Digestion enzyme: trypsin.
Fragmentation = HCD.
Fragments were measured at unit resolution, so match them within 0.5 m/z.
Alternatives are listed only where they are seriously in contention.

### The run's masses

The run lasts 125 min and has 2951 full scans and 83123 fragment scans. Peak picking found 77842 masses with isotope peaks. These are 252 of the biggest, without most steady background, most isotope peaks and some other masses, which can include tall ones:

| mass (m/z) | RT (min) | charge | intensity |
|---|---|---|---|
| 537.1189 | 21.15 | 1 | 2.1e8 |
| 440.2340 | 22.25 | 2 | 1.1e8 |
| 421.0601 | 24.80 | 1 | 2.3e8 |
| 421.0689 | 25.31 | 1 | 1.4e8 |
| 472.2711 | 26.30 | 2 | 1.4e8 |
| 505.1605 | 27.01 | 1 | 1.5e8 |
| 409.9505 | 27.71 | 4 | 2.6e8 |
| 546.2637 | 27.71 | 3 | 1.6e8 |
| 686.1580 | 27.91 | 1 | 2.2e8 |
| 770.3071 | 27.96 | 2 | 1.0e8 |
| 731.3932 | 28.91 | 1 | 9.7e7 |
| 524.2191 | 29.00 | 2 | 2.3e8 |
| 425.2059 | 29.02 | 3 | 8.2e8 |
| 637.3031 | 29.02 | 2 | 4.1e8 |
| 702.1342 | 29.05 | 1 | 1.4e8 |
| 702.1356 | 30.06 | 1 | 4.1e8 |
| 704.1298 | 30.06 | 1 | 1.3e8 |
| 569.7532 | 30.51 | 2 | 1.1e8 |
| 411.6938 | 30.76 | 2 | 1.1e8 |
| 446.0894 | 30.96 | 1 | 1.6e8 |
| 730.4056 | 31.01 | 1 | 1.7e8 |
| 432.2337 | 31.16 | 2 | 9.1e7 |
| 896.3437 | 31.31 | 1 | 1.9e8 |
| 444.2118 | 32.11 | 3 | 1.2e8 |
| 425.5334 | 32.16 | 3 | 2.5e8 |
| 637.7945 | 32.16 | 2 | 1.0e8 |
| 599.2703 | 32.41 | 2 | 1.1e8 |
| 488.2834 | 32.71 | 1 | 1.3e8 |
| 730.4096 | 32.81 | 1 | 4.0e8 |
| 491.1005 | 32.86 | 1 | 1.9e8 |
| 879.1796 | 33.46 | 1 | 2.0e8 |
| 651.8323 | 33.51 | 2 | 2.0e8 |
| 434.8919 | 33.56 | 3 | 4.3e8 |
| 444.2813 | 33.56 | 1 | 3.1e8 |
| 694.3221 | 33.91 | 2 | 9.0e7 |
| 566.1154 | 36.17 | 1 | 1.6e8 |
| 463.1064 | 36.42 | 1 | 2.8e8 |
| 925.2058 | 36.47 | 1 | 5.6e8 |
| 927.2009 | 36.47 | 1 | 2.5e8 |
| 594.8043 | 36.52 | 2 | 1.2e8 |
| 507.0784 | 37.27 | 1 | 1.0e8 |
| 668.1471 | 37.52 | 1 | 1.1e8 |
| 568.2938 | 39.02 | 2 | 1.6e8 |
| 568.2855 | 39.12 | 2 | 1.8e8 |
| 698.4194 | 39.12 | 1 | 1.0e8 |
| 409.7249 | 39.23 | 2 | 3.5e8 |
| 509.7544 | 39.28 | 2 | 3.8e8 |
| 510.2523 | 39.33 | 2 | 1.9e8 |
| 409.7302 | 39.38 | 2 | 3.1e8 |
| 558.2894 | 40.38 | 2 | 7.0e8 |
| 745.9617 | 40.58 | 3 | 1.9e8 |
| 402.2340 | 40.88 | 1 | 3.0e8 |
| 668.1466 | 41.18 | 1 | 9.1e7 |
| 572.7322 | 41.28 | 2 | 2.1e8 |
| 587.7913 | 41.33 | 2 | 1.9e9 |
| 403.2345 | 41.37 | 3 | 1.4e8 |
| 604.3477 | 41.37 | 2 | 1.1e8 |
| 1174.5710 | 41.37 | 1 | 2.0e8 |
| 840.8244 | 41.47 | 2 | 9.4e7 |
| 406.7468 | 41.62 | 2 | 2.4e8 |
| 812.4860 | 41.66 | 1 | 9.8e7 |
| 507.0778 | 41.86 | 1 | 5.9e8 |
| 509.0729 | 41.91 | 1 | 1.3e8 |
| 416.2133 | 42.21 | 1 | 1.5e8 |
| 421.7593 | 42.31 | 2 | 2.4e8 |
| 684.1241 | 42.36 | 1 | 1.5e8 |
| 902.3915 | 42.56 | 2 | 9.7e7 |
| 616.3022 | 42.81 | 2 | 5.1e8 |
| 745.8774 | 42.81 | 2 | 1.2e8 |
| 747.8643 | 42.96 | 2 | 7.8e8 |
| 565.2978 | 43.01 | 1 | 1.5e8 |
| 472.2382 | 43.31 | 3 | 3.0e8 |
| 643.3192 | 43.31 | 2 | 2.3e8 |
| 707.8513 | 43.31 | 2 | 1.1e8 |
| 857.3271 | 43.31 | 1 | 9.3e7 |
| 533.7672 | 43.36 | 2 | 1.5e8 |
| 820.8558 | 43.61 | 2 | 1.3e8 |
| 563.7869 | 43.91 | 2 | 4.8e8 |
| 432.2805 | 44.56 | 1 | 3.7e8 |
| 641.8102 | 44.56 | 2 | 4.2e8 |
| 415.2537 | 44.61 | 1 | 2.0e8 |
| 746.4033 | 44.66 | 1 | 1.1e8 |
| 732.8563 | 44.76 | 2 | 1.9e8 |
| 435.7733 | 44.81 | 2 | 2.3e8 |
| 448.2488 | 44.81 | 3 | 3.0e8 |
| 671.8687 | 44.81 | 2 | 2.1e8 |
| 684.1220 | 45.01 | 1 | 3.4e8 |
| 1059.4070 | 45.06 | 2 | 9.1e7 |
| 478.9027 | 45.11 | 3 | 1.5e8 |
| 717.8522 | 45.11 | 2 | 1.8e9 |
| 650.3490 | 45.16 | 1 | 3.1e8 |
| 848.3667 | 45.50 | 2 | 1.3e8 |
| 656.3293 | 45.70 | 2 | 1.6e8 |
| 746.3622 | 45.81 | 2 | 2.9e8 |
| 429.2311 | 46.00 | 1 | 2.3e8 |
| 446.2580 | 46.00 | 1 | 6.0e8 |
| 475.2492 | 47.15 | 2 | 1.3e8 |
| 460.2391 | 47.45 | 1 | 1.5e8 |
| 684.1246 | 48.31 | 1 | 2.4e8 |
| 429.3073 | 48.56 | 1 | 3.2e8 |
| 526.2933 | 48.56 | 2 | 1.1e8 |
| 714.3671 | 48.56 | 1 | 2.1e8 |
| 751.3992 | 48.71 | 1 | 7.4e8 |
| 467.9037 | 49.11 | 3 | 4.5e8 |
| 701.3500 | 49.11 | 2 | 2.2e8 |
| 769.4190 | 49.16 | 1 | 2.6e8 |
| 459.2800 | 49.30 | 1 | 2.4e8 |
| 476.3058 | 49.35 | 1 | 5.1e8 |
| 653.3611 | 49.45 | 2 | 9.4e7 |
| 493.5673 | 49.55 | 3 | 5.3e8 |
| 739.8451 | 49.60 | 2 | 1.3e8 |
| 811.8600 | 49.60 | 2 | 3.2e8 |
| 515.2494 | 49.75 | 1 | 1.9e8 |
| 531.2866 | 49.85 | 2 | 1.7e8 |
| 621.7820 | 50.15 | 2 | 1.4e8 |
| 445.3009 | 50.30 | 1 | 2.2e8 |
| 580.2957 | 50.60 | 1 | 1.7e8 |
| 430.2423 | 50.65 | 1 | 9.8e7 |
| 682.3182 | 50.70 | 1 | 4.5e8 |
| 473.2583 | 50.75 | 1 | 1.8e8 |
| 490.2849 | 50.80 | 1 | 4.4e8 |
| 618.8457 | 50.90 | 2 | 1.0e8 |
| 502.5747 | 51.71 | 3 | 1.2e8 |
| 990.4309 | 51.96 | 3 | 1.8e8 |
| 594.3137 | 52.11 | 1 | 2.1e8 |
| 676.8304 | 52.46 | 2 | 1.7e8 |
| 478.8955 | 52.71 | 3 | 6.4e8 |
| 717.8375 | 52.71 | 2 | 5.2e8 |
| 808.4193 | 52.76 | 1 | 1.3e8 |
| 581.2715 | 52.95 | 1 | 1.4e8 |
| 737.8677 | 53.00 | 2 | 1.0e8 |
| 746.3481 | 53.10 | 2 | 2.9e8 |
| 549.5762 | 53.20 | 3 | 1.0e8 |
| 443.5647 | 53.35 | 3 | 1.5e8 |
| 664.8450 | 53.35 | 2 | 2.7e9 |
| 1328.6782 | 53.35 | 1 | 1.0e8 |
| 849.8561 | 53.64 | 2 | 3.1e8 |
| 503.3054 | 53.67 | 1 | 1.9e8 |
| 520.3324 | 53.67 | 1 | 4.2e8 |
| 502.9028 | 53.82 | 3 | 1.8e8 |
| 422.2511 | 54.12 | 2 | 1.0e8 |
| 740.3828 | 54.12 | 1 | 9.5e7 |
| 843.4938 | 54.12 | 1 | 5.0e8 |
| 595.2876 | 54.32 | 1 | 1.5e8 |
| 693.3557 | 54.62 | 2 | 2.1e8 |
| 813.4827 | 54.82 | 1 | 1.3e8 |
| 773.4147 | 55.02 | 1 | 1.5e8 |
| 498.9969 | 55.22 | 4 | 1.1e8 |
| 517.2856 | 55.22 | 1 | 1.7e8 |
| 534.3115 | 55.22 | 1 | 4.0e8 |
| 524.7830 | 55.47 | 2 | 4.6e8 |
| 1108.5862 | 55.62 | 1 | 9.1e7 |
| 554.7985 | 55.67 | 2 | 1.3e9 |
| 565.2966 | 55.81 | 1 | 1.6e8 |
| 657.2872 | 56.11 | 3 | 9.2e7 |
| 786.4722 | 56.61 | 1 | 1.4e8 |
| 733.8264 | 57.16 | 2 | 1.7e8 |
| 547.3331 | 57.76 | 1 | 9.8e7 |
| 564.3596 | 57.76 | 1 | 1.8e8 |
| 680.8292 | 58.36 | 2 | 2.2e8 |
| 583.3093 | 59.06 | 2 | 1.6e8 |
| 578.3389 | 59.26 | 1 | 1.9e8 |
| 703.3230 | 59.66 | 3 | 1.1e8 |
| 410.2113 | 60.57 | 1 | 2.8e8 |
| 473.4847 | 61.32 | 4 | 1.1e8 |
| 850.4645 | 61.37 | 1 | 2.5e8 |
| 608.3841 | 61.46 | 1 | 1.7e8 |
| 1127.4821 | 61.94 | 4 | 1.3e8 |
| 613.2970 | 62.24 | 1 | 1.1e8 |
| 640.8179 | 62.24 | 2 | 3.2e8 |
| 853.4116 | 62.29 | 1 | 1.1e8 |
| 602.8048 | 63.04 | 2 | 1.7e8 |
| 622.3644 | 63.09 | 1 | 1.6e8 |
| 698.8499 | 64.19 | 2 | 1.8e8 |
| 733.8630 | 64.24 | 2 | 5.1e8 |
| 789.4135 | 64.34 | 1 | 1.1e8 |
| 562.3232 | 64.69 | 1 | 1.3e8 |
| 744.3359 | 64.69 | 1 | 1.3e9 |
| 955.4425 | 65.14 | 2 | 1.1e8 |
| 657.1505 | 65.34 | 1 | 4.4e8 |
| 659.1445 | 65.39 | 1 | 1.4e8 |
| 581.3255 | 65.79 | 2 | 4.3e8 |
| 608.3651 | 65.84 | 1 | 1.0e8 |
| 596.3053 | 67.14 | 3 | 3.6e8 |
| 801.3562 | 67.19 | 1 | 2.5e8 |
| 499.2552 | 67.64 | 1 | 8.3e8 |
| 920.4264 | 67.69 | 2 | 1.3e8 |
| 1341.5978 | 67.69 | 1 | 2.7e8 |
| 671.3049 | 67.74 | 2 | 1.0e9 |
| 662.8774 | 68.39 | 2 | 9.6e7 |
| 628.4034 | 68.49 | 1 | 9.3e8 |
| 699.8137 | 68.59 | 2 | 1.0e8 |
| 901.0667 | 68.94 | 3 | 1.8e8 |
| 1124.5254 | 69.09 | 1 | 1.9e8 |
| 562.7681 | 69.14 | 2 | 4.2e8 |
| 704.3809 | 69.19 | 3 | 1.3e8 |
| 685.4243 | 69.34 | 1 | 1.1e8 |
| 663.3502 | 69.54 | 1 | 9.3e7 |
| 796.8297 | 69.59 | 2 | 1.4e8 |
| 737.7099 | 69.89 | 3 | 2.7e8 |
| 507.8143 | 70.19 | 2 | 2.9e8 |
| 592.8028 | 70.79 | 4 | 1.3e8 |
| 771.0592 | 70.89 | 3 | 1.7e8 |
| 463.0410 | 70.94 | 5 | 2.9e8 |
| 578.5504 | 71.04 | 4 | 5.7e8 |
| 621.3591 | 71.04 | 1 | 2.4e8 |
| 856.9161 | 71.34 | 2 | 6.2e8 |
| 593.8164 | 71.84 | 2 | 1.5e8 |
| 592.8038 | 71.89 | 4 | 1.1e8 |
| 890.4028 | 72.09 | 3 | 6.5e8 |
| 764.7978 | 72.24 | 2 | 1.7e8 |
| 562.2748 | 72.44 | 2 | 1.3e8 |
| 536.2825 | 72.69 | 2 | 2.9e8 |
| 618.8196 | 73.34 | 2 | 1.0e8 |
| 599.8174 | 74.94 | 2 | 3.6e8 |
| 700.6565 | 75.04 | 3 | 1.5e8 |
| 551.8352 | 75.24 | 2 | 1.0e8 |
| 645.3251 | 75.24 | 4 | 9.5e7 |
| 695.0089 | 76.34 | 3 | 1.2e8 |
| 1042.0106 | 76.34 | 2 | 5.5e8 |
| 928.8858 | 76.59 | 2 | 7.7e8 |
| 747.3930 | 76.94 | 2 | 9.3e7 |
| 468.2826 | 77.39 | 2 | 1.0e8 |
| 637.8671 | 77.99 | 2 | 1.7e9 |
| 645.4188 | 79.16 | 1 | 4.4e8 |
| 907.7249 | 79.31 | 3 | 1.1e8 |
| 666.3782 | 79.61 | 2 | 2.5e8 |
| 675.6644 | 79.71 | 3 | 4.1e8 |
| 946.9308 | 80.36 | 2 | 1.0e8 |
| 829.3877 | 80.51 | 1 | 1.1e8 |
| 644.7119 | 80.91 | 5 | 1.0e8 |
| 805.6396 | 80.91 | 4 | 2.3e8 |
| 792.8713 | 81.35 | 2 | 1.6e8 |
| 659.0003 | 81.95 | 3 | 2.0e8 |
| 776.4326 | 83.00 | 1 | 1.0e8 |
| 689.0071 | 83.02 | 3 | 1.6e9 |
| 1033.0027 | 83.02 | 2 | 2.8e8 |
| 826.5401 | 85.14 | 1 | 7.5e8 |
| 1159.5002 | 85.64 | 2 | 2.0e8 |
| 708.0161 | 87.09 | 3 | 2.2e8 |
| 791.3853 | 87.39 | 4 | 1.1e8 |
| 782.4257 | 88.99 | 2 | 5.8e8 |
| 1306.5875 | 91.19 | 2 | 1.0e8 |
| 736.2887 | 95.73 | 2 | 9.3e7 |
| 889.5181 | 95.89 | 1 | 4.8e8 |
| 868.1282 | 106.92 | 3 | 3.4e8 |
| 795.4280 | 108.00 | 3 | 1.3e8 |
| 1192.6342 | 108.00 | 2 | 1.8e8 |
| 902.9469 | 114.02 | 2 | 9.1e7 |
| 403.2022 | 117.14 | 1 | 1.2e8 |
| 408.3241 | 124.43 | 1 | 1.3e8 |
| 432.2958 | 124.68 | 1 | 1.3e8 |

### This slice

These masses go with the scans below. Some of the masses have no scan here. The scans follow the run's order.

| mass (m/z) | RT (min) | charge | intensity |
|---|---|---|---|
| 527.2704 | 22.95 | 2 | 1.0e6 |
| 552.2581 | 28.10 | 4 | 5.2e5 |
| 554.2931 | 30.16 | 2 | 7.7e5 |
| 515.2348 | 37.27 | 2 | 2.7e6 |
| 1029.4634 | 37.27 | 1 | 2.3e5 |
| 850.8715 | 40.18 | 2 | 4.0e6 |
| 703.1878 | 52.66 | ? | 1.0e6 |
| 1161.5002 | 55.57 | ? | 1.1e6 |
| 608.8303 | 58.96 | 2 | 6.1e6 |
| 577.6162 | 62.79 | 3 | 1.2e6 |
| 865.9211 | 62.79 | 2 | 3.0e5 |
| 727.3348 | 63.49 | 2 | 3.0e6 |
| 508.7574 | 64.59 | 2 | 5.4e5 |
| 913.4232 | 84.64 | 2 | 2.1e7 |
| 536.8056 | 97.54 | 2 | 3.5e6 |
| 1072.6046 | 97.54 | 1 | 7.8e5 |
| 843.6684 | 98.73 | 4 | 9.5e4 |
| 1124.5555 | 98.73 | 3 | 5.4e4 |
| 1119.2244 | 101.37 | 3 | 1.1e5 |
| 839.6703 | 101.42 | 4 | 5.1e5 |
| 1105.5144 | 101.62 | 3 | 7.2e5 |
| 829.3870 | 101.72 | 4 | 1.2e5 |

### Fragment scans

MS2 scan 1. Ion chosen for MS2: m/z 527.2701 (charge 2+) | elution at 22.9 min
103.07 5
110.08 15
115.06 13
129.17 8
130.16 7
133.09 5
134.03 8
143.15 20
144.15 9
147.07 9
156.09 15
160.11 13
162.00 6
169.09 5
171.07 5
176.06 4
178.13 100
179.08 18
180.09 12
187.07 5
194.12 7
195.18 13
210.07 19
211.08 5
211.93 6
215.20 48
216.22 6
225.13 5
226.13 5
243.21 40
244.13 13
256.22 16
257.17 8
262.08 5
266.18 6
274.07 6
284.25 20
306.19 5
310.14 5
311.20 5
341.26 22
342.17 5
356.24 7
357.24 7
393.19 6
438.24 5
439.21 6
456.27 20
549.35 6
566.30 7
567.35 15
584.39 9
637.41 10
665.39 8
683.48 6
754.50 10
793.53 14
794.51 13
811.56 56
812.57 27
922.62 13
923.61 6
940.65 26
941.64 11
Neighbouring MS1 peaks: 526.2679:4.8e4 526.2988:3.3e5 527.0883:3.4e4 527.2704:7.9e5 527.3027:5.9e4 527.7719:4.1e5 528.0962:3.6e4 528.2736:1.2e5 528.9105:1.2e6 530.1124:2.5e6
Best match: IEGGLQDGHK (confidence 99%)
Interpreted peaks: imm. H 110.08, y1-H2O 129.17, y1 147.07, a2 215.20, b2-H2O 225.13, b2 243.21, y2-H2O 266.18, y2 284.25, y3 341.26, b4 357.24, y4-H2O 438.24, y4-NH3 439.21, y4 456.27, y5-H2O 566.30, y5-NH3 567.35, y5 584.39, y7 754.50, y8-H2O 793.53, y8 811.56, y8 13C 812.57, y9 940.65, y9 13C 941.64

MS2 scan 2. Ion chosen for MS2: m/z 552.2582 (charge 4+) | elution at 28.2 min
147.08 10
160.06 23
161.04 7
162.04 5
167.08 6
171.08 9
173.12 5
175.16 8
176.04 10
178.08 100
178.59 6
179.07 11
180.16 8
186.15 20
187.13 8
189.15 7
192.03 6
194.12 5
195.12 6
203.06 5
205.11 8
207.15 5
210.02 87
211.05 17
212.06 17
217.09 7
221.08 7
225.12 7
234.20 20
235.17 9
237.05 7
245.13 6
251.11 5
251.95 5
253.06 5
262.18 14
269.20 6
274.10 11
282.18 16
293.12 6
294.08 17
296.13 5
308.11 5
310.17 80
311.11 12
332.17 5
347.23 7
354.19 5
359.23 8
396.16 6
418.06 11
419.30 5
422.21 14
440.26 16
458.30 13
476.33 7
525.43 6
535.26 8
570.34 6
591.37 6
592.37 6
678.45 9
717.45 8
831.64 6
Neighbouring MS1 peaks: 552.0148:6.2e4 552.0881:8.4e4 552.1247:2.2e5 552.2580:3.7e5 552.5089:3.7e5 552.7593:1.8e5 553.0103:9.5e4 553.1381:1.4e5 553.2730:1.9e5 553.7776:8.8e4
Best match: (cam)-KTSQLTDHSEETNSDELSK (confidence 35%)
Interpreted peaks: y1 147.08, b1 186.15, y2 234.20, b2-H2O 269.20, y3 347.23, y4-H2O 458.30, y4 476.33, y5 591.37, y6 678.45

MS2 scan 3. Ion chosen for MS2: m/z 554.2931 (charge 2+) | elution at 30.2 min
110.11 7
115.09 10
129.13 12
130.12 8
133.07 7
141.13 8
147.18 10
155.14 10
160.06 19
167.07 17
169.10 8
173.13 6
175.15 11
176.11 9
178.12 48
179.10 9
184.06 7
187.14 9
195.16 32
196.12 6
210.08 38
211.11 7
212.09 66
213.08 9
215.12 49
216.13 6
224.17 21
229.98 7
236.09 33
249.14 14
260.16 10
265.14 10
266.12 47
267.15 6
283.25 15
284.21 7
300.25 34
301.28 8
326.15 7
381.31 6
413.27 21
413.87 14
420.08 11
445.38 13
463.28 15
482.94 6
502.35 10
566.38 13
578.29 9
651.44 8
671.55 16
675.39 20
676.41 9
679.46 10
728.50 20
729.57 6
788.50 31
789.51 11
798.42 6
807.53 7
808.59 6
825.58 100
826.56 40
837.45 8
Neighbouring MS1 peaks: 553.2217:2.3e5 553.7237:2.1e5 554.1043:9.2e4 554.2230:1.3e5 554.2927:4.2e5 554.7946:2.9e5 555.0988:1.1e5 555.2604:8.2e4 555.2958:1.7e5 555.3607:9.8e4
Best match: NPAPGPEGQLK (confidence 99%)
Interpreted peaks: y1-H2O 129.13, y1 147.18, a2 184.06, b2-NH3 195.16, b2 212.09, y2 260.16, b3-H2O 265.14, b3-NH3 266.12, b3 283.25, y8^2 413.27, y4 445.38, y6 671.55, y7 728.50, y7 13C 729.57, y8-H2O 807.53, y8 825.58, y8 13C 826.56

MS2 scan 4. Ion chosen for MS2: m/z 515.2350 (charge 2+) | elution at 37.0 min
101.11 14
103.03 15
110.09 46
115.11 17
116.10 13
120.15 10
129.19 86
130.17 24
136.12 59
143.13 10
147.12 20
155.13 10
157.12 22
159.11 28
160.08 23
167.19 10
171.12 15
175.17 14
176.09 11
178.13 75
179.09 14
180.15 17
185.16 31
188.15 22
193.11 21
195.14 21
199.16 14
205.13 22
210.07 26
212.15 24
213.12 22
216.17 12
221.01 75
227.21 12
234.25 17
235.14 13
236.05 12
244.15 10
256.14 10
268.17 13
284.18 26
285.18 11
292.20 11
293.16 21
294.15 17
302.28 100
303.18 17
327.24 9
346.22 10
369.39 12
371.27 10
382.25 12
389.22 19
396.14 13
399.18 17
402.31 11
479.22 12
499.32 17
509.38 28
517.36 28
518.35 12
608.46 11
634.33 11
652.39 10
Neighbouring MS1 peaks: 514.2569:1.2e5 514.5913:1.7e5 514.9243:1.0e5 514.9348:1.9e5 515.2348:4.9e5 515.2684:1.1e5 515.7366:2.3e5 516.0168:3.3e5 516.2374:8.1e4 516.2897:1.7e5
Best match: NPDADKSPW (confidence 99%)
Interpreted peaks: imm. W 159.11, b2-NH3 195.14, y1 205.13, b2 212.15, y2-H2O 284.18, y2 302.28, b3 327.24, y3 389.22, y4-H2O 499.32, y4 517.36, y4 13C 518.35

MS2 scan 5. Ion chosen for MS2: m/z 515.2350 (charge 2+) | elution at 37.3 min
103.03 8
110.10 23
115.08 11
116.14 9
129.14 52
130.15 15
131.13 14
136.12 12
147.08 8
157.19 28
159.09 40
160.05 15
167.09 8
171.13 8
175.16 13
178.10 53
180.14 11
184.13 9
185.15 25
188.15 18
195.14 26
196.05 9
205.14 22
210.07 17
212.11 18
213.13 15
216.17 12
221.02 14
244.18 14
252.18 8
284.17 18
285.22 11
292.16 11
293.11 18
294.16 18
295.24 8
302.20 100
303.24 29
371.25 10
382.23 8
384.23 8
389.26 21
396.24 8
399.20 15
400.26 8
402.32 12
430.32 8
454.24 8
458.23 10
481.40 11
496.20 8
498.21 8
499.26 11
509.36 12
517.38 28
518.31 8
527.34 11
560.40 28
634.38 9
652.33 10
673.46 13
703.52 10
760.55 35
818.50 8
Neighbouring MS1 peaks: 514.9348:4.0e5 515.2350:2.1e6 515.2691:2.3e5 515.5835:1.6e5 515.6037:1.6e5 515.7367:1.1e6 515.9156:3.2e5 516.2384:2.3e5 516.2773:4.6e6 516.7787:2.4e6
The same precursor as scan 4 and at about the same time. Recurring here: that scan's b2, y1, y2, y3 and y4.
Best match: NPDADKSPW (confidence 99%)
Interpreted peaks: imm. W 159.09, a2 184.13, b2-NH3 195.14, y1 205.14, b2 212.11, y2-H2O 284.17, y2 302.20, y3-H2O 371.25, y3 389.26, y8^2 458.23, b5-NH3 496.20, y4-H2O 499.26, y4 517.38, y4 13C 518.31, y6 703.52, y7 818.50

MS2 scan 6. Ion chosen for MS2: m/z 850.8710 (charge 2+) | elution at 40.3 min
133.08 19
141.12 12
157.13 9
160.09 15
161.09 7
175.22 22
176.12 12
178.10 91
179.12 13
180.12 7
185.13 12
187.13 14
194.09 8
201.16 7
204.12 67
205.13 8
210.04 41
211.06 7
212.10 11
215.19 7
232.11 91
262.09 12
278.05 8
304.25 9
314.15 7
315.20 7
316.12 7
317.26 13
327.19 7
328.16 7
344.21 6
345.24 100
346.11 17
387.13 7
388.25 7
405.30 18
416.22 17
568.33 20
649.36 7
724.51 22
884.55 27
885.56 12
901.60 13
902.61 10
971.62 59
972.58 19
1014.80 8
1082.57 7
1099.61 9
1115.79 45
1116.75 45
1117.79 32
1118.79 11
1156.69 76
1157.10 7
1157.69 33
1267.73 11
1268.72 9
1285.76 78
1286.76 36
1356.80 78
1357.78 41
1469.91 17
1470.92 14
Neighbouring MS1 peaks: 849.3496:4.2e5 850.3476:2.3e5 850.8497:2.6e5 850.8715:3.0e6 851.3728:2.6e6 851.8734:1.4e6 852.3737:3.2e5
Best match: C(cam)ALAEGQSC(cam)GVYTER (confidence 99%)
Interpreted peaks: a1 133.08, y1-H2O 157.13, y1 175.22, a2 204.12, b2-NH3 215.19, b2 232.11, y2 304.25, a3 317.26, b3-H2O 327.19, b3 345.24, y3-H2O 387.13, y3 405.30, b4 416.22, y4 568.33, y5-H2O 649.36, y6 724.51, y7 884.55, y7 13C 885.56, y8 971.62, y8 13C 972.58, y9-NH3 1082.57, y9 1099.61, y10 1156.69, y11-H2O 1267.73, y11-H2O 13C 1268.72, y11 1285.76, y11 13C 1286.76, y12 1356.80, y12 13C 1357.78, y13 1469.91, y13 13C 1470.92

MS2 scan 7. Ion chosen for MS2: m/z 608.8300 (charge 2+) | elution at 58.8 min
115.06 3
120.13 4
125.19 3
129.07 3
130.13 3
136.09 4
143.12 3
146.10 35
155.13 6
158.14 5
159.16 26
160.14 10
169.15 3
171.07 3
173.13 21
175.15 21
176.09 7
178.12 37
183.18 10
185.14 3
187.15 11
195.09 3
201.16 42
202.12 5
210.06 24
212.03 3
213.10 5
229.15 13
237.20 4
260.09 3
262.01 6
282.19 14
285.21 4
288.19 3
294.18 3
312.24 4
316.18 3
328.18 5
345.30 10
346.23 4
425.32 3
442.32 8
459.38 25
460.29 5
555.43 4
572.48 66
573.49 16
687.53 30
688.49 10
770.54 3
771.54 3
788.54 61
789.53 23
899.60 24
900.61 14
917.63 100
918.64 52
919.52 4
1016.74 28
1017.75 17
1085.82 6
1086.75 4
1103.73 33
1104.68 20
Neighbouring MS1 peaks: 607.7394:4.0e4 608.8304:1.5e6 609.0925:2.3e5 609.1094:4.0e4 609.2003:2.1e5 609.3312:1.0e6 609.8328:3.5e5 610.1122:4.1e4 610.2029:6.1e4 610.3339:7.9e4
Best match: LSVETDINGLR (confidence 99%)
Interpreted peaks: y1-NH3 158.14, a2 173.13, y1 175.15, b2-H2O 183.18, b2 201.16, b3-H2O 282.19, y2 288.19, y3 345.30, y4-NH3 442.32, y4 459.38, y4 13C 460.29, y5-NH3 555.43, y5 572.48, y5 13C 573.49, y6 687.53, y6 13C 688.49, y7-H2O 770.54, y7 788.54, y7 13C 789.53, y8-H2O 899.60, y8-H2O 13C 900.61, y8 917.63, y8 13C 918.64, y9 1016.74, y9 13C 1017.75, y10 1103.73, y10 13C 1104.68

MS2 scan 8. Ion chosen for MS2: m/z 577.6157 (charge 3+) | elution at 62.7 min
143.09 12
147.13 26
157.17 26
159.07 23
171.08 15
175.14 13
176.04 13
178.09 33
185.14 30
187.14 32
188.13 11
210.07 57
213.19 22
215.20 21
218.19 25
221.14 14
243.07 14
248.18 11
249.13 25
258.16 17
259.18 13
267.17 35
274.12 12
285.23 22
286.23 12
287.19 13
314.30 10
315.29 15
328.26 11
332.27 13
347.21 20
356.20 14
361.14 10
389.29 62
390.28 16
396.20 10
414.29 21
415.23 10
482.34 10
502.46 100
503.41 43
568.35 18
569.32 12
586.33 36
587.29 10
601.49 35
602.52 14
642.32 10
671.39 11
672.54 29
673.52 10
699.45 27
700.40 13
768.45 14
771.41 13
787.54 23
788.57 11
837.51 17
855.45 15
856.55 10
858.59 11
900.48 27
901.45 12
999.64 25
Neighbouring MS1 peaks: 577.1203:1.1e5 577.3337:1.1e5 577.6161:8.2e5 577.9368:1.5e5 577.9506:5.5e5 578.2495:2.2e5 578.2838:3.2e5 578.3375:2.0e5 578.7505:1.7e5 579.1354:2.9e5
Best match: EHFGDLSSADAVLGNAK (confidence 99%)
Interpreted peaks: y1 147.13, y2 218.19, b2 267.17, y3-H2O 314.30, y3-NH3 315.29, y3 332.27, y4 389.29, y4 13C 390.28, b3 414.29, y5 502.46, y5 13C 503.41, b5-H2O 568.35, b5 586.33, b5 13C 587.29, y6 601.49, y6 13C 602.52, y7 672.54, y7 13C 673.52, b6 699.45, b7-H2O 768.45, y8 787.54, y8 13C 788.57, b8-H2O 855.45, b8-H2O 13C 856.55, y9 858.59

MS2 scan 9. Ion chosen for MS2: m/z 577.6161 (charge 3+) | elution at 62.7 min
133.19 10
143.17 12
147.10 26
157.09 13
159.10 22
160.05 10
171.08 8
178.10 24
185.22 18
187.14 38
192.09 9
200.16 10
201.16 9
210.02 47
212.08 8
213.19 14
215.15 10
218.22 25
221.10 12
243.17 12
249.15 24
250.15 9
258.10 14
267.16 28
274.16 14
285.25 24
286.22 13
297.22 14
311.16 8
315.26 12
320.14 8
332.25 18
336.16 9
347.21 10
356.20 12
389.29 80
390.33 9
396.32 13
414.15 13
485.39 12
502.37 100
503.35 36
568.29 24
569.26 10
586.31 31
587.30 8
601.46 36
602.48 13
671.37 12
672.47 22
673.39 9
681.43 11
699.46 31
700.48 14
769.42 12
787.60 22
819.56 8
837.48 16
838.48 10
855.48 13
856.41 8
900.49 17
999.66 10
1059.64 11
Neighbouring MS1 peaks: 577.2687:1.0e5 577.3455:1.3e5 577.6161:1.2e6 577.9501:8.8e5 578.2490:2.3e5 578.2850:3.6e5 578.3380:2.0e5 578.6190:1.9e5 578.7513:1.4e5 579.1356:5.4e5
The same precursor as scan 8 and at about the same time. The peaks in common include that scan's y1, y2, y3, y4, y5, y6, y7 and y8.
Best match: EHFGDLSSADAVLGNAK (confidence 99%)
Interpreted peaks: y1 147.10, y2-H2O 200.16, y2 218.22, b2-H2O 249.15, b2 267.16, y3-NH3 315.26, y3 332.25, y4 389.29, y4 13C 390.33, b3 414.15, y5-NH3 485.39, y5 502.37, y5 13C 503.35, b5-H2O 568.29, b5-H2O 13C 569.26, b5 586.31, b5 13C 587.30, y6 601.46, y6 13C 602.48, y7 672.47, y7 13C 673.39, b6 699.46, y8 787.60, b10 1059.64

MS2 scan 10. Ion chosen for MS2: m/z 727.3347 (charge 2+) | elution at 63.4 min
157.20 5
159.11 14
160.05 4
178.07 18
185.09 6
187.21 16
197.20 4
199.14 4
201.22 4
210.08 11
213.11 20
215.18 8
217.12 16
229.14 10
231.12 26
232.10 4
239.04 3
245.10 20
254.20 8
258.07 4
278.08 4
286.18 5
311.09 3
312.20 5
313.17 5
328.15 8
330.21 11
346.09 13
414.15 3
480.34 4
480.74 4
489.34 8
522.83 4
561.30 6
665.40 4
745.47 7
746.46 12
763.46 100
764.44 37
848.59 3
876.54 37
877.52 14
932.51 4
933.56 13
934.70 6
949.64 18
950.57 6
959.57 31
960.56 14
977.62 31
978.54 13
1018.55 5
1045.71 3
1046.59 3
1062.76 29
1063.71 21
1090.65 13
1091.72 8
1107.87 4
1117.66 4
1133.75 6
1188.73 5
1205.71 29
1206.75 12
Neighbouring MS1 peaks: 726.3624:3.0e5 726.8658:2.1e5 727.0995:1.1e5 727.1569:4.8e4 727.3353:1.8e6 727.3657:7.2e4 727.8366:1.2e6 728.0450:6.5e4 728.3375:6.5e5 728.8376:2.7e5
Best match: RPC(cam)FSDLTLDET (confidence 99%)
Interpreted peaks: y2-H2O 231.12, b2 254.20, b4 561.30, b6-H2O 745.47, b6-NH3 746.46, b6 763.46, b6 13C 764.44, a7 848.59, b7 876.54, b7 13C 877.52, b8-H2O 959.57, b8 977.62, b8 13C 978.54, b9 1090.65, b9 13C 1091.72, b10-NH3 1188.73, b10 1205.71, b10 13C 1206.75

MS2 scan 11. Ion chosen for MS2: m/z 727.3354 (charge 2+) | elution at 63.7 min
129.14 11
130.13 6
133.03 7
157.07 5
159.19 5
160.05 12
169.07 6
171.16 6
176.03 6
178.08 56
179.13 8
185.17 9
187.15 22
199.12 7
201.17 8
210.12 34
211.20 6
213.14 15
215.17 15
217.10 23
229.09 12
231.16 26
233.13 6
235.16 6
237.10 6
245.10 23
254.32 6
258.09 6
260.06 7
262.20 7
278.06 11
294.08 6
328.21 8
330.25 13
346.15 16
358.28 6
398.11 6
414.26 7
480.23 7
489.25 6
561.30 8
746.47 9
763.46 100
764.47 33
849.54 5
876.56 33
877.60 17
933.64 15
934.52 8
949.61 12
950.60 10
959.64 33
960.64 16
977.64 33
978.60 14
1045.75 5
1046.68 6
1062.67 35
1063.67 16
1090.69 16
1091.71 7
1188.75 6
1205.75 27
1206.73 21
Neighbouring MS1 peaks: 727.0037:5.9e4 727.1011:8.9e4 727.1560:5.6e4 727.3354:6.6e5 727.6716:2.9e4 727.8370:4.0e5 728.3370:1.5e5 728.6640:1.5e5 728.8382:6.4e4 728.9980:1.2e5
Same precursor as scan 10 and at about the same time. Recurring here: that scan's b2, b4, b6, b7, b8, b9 and b10.
Best match: RPC(cam)FSDLTLDET (confidence 99%)
Interpreted peaks: a1 129.14, y2-H2O 231.16, b2 254.32, b3 414.26, b4 561.30, b6-NH3 746.47, b6 763.46, b6 13C 764.47, b7 876.56, b7 13C 877.60, a8 949.61, b8-H2O 959.64, b8-H2O 13C 960.64, b8 977.64, b8 13C 978.60, a9 1062.67, b9 1090.69, b9 13C 1091.71, b10-NH3 1188.75, b10 1205.75, b10 13C 1206.73

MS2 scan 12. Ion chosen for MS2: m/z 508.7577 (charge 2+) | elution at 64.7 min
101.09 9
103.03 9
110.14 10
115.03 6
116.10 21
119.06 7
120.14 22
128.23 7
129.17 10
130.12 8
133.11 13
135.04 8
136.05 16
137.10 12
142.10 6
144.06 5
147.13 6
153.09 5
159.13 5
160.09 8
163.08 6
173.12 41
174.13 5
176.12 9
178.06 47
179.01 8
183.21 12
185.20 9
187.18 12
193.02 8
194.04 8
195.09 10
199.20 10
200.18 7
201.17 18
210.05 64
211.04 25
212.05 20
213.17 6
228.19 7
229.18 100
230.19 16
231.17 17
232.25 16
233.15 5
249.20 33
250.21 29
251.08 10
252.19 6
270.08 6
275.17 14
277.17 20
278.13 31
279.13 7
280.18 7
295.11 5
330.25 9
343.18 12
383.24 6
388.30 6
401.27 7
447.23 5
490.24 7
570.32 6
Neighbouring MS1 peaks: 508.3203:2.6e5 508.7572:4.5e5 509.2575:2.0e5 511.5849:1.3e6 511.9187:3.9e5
Best match: TVEAC(cam)NLPI (confidence 95%)
Interpreted peaks: a2 173.12, b2-H2O 183.21, b2 201.17, y2 229.18, b3 330.25, b4-H2O 383.24, b4 401.27

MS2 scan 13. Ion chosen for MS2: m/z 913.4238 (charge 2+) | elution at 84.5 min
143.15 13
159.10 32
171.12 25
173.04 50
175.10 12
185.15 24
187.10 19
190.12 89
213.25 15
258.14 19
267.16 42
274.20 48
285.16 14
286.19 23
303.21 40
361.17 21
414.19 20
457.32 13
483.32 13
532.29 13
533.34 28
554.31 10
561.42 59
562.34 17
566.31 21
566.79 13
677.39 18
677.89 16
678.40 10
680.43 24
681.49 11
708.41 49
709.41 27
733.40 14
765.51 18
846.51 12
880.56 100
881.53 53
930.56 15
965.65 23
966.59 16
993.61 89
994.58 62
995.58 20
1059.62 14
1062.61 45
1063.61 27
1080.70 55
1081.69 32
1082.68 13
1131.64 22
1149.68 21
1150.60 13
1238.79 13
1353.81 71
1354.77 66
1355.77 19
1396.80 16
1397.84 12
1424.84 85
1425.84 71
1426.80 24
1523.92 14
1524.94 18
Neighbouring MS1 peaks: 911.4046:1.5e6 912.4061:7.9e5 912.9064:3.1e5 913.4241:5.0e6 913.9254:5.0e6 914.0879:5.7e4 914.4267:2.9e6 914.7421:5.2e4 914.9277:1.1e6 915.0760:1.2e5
Best match: FFEHFGDLSSADAVLGN (confidence 99%)
Interpreted peaks: y2 190.12, a2 267.16, y3 303.21, a4 533.34, b4 561.42, b4 13C 562.34, a5 680.43, b5 708.41, b5 13C 709.41, b6 765.51, b7 880.56, b7 13C 881.53, a8 965.65, b8 993.61, b8 13C 994.58, b9-H2O 1062.61, b9-H2O 13C 1063.61, b9 1080.70, b9 13C 1081.69, b10-H2O 1149.68, b10-H2O 13C 1150.60, b11 1238.79, b12 1353.81, b12 13C 1354.77, a13 1396.80, b13 1424.84, b13 13C 1425.84, b14 1523.92

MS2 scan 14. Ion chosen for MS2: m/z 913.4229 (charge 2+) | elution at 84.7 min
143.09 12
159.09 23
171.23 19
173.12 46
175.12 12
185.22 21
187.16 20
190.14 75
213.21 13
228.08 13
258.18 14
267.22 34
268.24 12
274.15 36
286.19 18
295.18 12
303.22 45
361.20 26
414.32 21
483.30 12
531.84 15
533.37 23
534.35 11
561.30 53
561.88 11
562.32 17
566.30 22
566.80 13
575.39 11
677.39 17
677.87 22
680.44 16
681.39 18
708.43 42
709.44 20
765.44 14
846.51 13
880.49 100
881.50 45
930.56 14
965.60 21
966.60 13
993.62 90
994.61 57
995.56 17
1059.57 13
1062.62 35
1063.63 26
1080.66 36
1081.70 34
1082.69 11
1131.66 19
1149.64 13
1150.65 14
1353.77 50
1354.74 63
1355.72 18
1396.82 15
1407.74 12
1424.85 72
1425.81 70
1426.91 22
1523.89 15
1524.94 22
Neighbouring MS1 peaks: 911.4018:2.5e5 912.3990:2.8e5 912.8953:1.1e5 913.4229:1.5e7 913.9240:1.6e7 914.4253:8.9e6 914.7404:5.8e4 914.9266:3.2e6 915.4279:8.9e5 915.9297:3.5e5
Same precursor as scan 13 and at about the same time. Recurring here: that scan's b7, b8, b9, b12, b13, b14, y2 and y3.
Best match: FFEHFGDLSSADAVLGN (confidence 99%)
Interpreted peaks: y2 190.14, a2 267.22, y3-NH3 286.19, b2 295.18, y3 303.22, a4 533.37, b4 561.30, b12^2 677.39, a5 680.44, b5 708.43, b5 13C 709.44, b6 765.44, b7 880.49, b7 13C 881.50, a8 965.60, b8 993.62, b8 13C 994.61, b9-H2O 1062.62, b9-H2O 13C 1063.63, b9 1080.66, b10-H2O 1149.64, b12 1353.77, b13 1424.85, b13 13C 1425.81, b14 1523.89

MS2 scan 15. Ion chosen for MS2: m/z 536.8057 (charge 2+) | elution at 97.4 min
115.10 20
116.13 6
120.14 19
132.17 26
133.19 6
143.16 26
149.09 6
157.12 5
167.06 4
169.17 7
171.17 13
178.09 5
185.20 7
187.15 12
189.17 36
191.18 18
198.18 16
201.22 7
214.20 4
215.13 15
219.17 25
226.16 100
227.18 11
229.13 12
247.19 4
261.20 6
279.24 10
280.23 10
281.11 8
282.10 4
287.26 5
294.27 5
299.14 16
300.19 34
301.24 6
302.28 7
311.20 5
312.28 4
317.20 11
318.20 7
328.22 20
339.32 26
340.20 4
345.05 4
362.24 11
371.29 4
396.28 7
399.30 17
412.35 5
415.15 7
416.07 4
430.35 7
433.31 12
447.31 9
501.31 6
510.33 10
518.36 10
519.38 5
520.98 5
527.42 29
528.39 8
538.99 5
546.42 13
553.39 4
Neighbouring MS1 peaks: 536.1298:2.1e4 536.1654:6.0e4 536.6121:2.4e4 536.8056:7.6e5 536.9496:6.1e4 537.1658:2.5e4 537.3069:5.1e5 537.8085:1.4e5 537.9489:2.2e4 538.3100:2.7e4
Best match: VDIAFPQLGL (confidence 99%)
Interpreted peaks: imm. F 120.14, y1 132.17, y2-H2O 171.17, a2 187.15, y2 189.17, b2 215.13, a3 300.19, y3 302.28, b3 328.22, a4 371.29, b4 399.30, y4-H2O 412.35, y4 430.35, y5-NH3 510.33, y5 527.42, b5 546.42

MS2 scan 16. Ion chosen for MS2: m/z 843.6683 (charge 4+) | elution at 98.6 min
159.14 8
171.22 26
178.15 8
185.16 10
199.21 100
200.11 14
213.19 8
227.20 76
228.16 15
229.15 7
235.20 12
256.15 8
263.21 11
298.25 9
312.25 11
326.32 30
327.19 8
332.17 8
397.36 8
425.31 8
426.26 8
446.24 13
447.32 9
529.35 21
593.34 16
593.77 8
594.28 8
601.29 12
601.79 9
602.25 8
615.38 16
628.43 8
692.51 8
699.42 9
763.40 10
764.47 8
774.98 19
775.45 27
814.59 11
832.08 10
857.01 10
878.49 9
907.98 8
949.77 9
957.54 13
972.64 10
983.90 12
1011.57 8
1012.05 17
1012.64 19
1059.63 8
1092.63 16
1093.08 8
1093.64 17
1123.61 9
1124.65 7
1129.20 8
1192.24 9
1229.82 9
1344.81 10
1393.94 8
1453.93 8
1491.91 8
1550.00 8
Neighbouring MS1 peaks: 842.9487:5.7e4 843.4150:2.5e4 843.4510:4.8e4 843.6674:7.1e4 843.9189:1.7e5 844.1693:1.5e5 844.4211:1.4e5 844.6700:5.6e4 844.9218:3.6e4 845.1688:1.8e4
Best match: LLVVYPWTQRFFEHFGDLSSADAVM(ox)NNAK (confidence 99%)
Interpreted peaks: imm. W 159.14, a2 199.21, b4^2 213.19, b2 227.20, a3 298.25, b3 326.32, y3 332.17, a4 397.36, b4 425.31, y4 446.24, y5 593.34, y6 692.51, y7 763.40, y8 878.49, b8 972.64, b17-H2O^2 1059.63, y11 1123.61, y11 13C 1124.65

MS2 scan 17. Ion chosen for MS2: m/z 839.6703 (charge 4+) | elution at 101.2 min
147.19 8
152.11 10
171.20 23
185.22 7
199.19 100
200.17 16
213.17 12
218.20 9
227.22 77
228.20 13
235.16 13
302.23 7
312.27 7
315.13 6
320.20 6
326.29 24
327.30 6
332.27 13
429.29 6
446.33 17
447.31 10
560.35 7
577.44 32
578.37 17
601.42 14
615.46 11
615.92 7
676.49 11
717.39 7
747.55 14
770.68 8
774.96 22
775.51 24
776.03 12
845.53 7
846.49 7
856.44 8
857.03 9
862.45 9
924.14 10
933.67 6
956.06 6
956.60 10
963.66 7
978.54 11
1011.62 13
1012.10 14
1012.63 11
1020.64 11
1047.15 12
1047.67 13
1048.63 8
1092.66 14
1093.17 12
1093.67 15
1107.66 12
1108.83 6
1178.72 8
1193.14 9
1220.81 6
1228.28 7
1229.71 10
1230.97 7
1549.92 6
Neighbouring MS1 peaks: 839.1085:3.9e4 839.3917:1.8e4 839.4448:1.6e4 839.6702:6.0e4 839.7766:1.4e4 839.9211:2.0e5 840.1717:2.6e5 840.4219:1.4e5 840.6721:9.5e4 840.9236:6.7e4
Relative to scan 16, the neutral mass is about 15.99 Da lighter. Shared peaks include scan 16's b2, b3, y3 and y4. Shifted by that mass: that scan's y5 to 577.44, y6 to 676.49, y7 to 747.55, y8 to 862.45, y11 to 1107.66.
Best match: LLVVYPWTQRFFEHFGDLSSADAVMNNAK (confidence 99%)
Interpreted peaks: y1 147.19, a2 199.19, y2 218.20, b2 227.22, b3 326.29, y3 332.27, y4-NH3 429.29, y4 446.33, y5-NH3 560.35, y5 577.44, y6 676.49, y7 747.55, y15^2 770.68, y8-NH3 845.53, y8 862.45, y9 933.67, y10 1020.64, b27^3 1047.15, y11 1107.66, y11 13C 1108.83, y12 1220.81

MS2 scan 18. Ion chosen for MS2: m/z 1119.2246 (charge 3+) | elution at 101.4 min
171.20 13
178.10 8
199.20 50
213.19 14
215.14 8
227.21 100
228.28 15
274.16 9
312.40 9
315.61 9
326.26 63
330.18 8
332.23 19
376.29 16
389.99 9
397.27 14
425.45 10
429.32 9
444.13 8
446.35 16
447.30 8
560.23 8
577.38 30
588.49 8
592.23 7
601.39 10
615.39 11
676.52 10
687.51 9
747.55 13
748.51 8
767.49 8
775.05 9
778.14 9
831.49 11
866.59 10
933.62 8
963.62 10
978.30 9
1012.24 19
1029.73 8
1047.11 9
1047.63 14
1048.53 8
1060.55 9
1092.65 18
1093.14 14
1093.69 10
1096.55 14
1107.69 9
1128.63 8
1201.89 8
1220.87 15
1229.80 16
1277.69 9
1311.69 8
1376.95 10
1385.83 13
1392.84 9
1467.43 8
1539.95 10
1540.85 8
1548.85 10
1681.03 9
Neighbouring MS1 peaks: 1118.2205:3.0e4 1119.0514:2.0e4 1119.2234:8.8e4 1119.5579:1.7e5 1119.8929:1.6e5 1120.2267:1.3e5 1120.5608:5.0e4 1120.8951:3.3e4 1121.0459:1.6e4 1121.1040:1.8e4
The same neutral mass as scan 17, in a different charge state and at about the same time. The peaks in common include scan 17's y3, y4, y5, y6, y7, y9, y11 and y12.
Best match: LLVVYPWTQRFFEHFGDLSSADAVMNNAK (confidence 99%)
Interpreted peaks: a2 199.20, b2 227.21, b3 326.26, y3 332.23, b4 425.45, y4-NH3 429.32, y4 446.35, y5 577.38, b5 588.49, y6 676.52, y7 747.55, y7 13C 748.51, y9 933.62, b27^3 1047.11, y11 1107.69, y20^2 1128.63, y12 1220.87, b11-H2O 1385.83, y14 1392.84, y15 1539.95, y15 13C 1540.85

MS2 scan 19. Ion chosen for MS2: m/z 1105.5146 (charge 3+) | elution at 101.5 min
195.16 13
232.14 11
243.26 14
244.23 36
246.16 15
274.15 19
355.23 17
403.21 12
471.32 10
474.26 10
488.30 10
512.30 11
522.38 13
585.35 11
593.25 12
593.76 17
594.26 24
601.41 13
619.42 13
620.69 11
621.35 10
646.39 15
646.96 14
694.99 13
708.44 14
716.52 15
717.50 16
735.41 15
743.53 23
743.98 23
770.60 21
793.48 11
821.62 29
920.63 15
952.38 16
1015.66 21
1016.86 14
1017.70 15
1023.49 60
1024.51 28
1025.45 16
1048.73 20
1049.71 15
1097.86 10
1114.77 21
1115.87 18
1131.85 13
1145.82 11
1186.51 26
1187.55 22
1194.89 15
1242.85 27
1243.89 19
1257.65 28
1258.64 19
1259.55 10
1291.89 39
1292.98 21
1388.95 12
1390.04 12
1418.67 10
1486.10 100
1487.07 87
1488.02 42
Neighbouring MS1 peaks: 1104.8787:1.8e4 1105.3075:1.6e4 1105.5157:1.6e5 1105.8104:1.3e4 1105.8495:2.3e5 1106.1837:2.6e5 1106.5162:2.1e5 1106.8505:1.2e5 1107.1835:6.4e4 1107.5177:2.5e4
Best match: HC(cam)C(cam)YNGC(cam)AYAC(cam)LEAVPPPPVLDWLVQPK (confidence 99%)
Interpreted peaks: y2 244.23, y4 471.32, b8^2 512.30, b9^2 593.76, b4 621.35, y12^2 694.99, b5 735.41, y13^2 743.53, y6 770.60, b7 952.38, b8 1023.49, b8 13C 1024.51, y9 1097.86, b9 1186.51, b9 13C 1187.55, y10 1194.89, b10 1257.65, b10 13C 1258.64, y11 1291.89, y11 13C 1292.98, y12 1388.95, y12 13C 1390.04, y13 1486.10, y13 13C 1487.07

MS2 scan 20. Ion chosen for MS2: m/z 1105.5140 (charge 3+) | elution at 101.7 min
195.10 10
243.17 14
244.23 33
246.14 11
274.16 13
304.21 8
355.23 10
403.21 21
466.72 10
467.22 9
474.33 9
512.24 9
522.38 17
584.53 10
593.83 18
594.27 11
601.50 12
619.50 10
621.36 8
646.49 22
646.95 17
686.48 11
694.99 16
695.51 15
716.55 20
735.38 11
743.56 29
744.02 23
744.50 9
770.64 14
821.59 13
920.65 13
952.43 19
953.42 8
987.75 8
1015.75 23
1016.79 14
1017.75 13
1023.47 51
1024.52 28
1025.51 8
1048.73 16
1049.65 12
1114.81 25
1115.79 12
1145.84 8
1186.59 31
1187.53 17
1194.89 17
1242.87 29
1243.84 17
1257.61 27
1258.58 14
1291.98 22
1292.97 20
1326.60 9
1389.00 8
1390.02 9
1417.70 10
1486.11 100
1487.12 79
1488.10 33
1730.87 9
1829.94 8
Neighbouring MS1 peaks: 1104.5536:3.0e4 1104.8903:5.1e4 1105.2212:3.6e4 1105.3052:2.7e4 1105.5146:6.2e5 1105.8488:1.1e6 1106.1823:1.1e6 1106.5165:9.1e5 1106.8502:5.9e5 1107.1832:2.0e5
Same precursor as scan 19 and at about the same time. The peaks in common include that scan's y2, y6, y10, y11, y12, y12^2, y13 and y13^2.
Best match: HC(cam)C(cam)YNGC(cam)AYAC(cam)LEAVPPPPVLDWLVQPK (confidence 99%)
Interpreted peaks: y2 244.23, b8^2 512.24, y5 584.53, b9^2 593.83, b4 621.36, y11^2 646.49, y12^2 694.99, b5 735.38, y13^2 743.56, y6 770.64, b7 952.43, b7 13C 953.42, b8 1023.47, b8 13C 1024.52, b9 1186.59, b9 13C 1187.53, y10 1194.89, b10 1257.61, b10 13C 1258.58, y11 1291.98, y11 13C 1292.97, y12 1389.00, b11 1417.70, y13 1486.11, y13 13C 1487.12, b14 1730.87, b15 1829.94

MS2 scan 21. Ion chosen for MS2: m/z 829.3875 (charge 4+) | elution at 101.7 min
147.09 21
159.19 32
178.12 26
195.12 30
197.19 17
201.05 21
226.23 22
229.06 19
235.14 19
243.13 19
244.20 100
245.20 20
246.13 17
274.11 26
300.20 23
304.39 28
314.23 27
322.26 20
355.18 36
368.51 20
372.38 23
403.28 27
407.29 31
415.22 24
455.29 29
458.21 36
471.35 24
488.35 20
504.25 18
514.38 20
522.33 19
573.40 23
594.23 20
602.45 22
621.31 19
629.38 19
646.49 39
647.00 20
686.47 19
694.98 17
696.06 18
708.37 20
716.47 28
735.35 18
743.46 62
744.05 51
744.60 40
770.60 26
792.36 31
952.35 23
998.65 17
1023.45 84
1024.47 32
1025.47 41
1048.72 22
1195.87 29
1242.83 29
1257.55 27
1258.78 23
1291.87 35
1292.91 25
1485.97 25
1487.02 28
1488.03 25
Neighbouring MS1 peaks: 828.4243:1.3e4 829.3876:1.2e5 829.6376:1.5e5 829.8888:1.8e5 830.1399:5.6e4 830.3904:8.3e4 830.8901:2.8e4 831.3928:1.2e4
Same neutral mass as scan 20, in a different charge state and at about the same time. Shared peaks include that scan's b10, y2, y6, y11, y11^2, y12^2, y13 and y13^2.
Best match: HC(cam)C(cam)YNGC(cam)AYAC(cam)LEAVPPPPVLDWLVQPK (confidence 99%)
Interpreted peaks: y1 147.09, imm. W 159.19, y2-H2O 226.23, y2 244.20, b5^2 368.51, y3 372.38, b3 458.21, y4 471.35, b4 621.31, b10^2 629.38, y11^2 646.49, y12^2 694.98, b5 735.35, y13^2 743.46, y6 770.60, b6 792.36, b7 952.35, y8 998.65, b8 1023.45, b8 13C 1024.47, b10 1257.55, y11 1291.87, y11 13C 1292.91, y13 1485.97, y13 13C 1487.02

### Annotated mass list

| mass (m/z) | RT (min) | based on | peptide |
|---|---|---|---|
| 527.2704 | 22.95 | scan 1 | IEGGLQDGHK |
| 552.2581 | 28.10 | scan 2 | (cam)-KTSQLTDHSEETNSDELSK (only a guess) |
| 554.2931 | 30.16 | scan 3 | NPAPGPEGQLK |
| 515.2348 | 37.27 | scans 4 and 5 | NPDADKSPW |
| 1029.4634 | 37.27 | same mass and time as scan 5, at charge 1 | NPDADKSPW |
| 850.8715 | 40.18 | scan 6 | C(cam)ALAEGQSC(cam)GVYTER |
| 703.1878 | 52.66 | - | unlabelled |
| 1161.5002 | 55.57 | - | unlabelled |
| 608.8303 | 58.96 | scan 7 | LSVETDINGLR |
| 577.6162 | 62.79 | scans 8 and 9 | EHFGDLSSADAVLGNAK |
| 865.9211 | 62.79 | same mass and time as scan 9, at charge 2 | EHFGDLSSADAVLGNAK |
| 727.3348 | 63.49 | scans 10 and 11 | RPC(cam)FSDLTLDET |
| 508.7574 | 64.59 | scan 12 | TVEAC(cam)NLPI |
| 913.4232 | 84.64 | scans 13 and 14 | FFEHFGDLSSADAVLGN |
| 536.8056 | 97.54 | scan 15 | VDIAFPQLGL |
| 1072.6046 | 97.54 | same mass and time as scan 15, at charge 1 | VDIAFPQLGL |
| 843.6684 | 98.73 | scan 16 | LLVVYPWTQRFFEHFGDLSSADAVM(ox)NNAK |
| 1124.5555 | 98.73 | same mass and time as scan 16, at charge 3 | LLVVYPWTQRFFEHFGDLSSADAVM(ox)NNAK |
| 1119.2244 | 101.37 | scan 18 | LLVVYPWTQRFFEHFGDLSSADAVMNNAK |
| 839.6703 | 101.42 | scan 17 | LLVVYPWTQRFFEHFGDLSSADAVMNNAK |
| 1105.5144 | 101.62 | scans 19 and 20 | HC(cam)C(cam)YNGC(cam)AYAC(cam)LEAVPPPPVLDWLVQPK |
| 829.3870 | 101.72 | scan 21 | HC(cam)C(cam)YNGC(cam)AYAC(cam)LEAVPPPPVLDWLVQPK |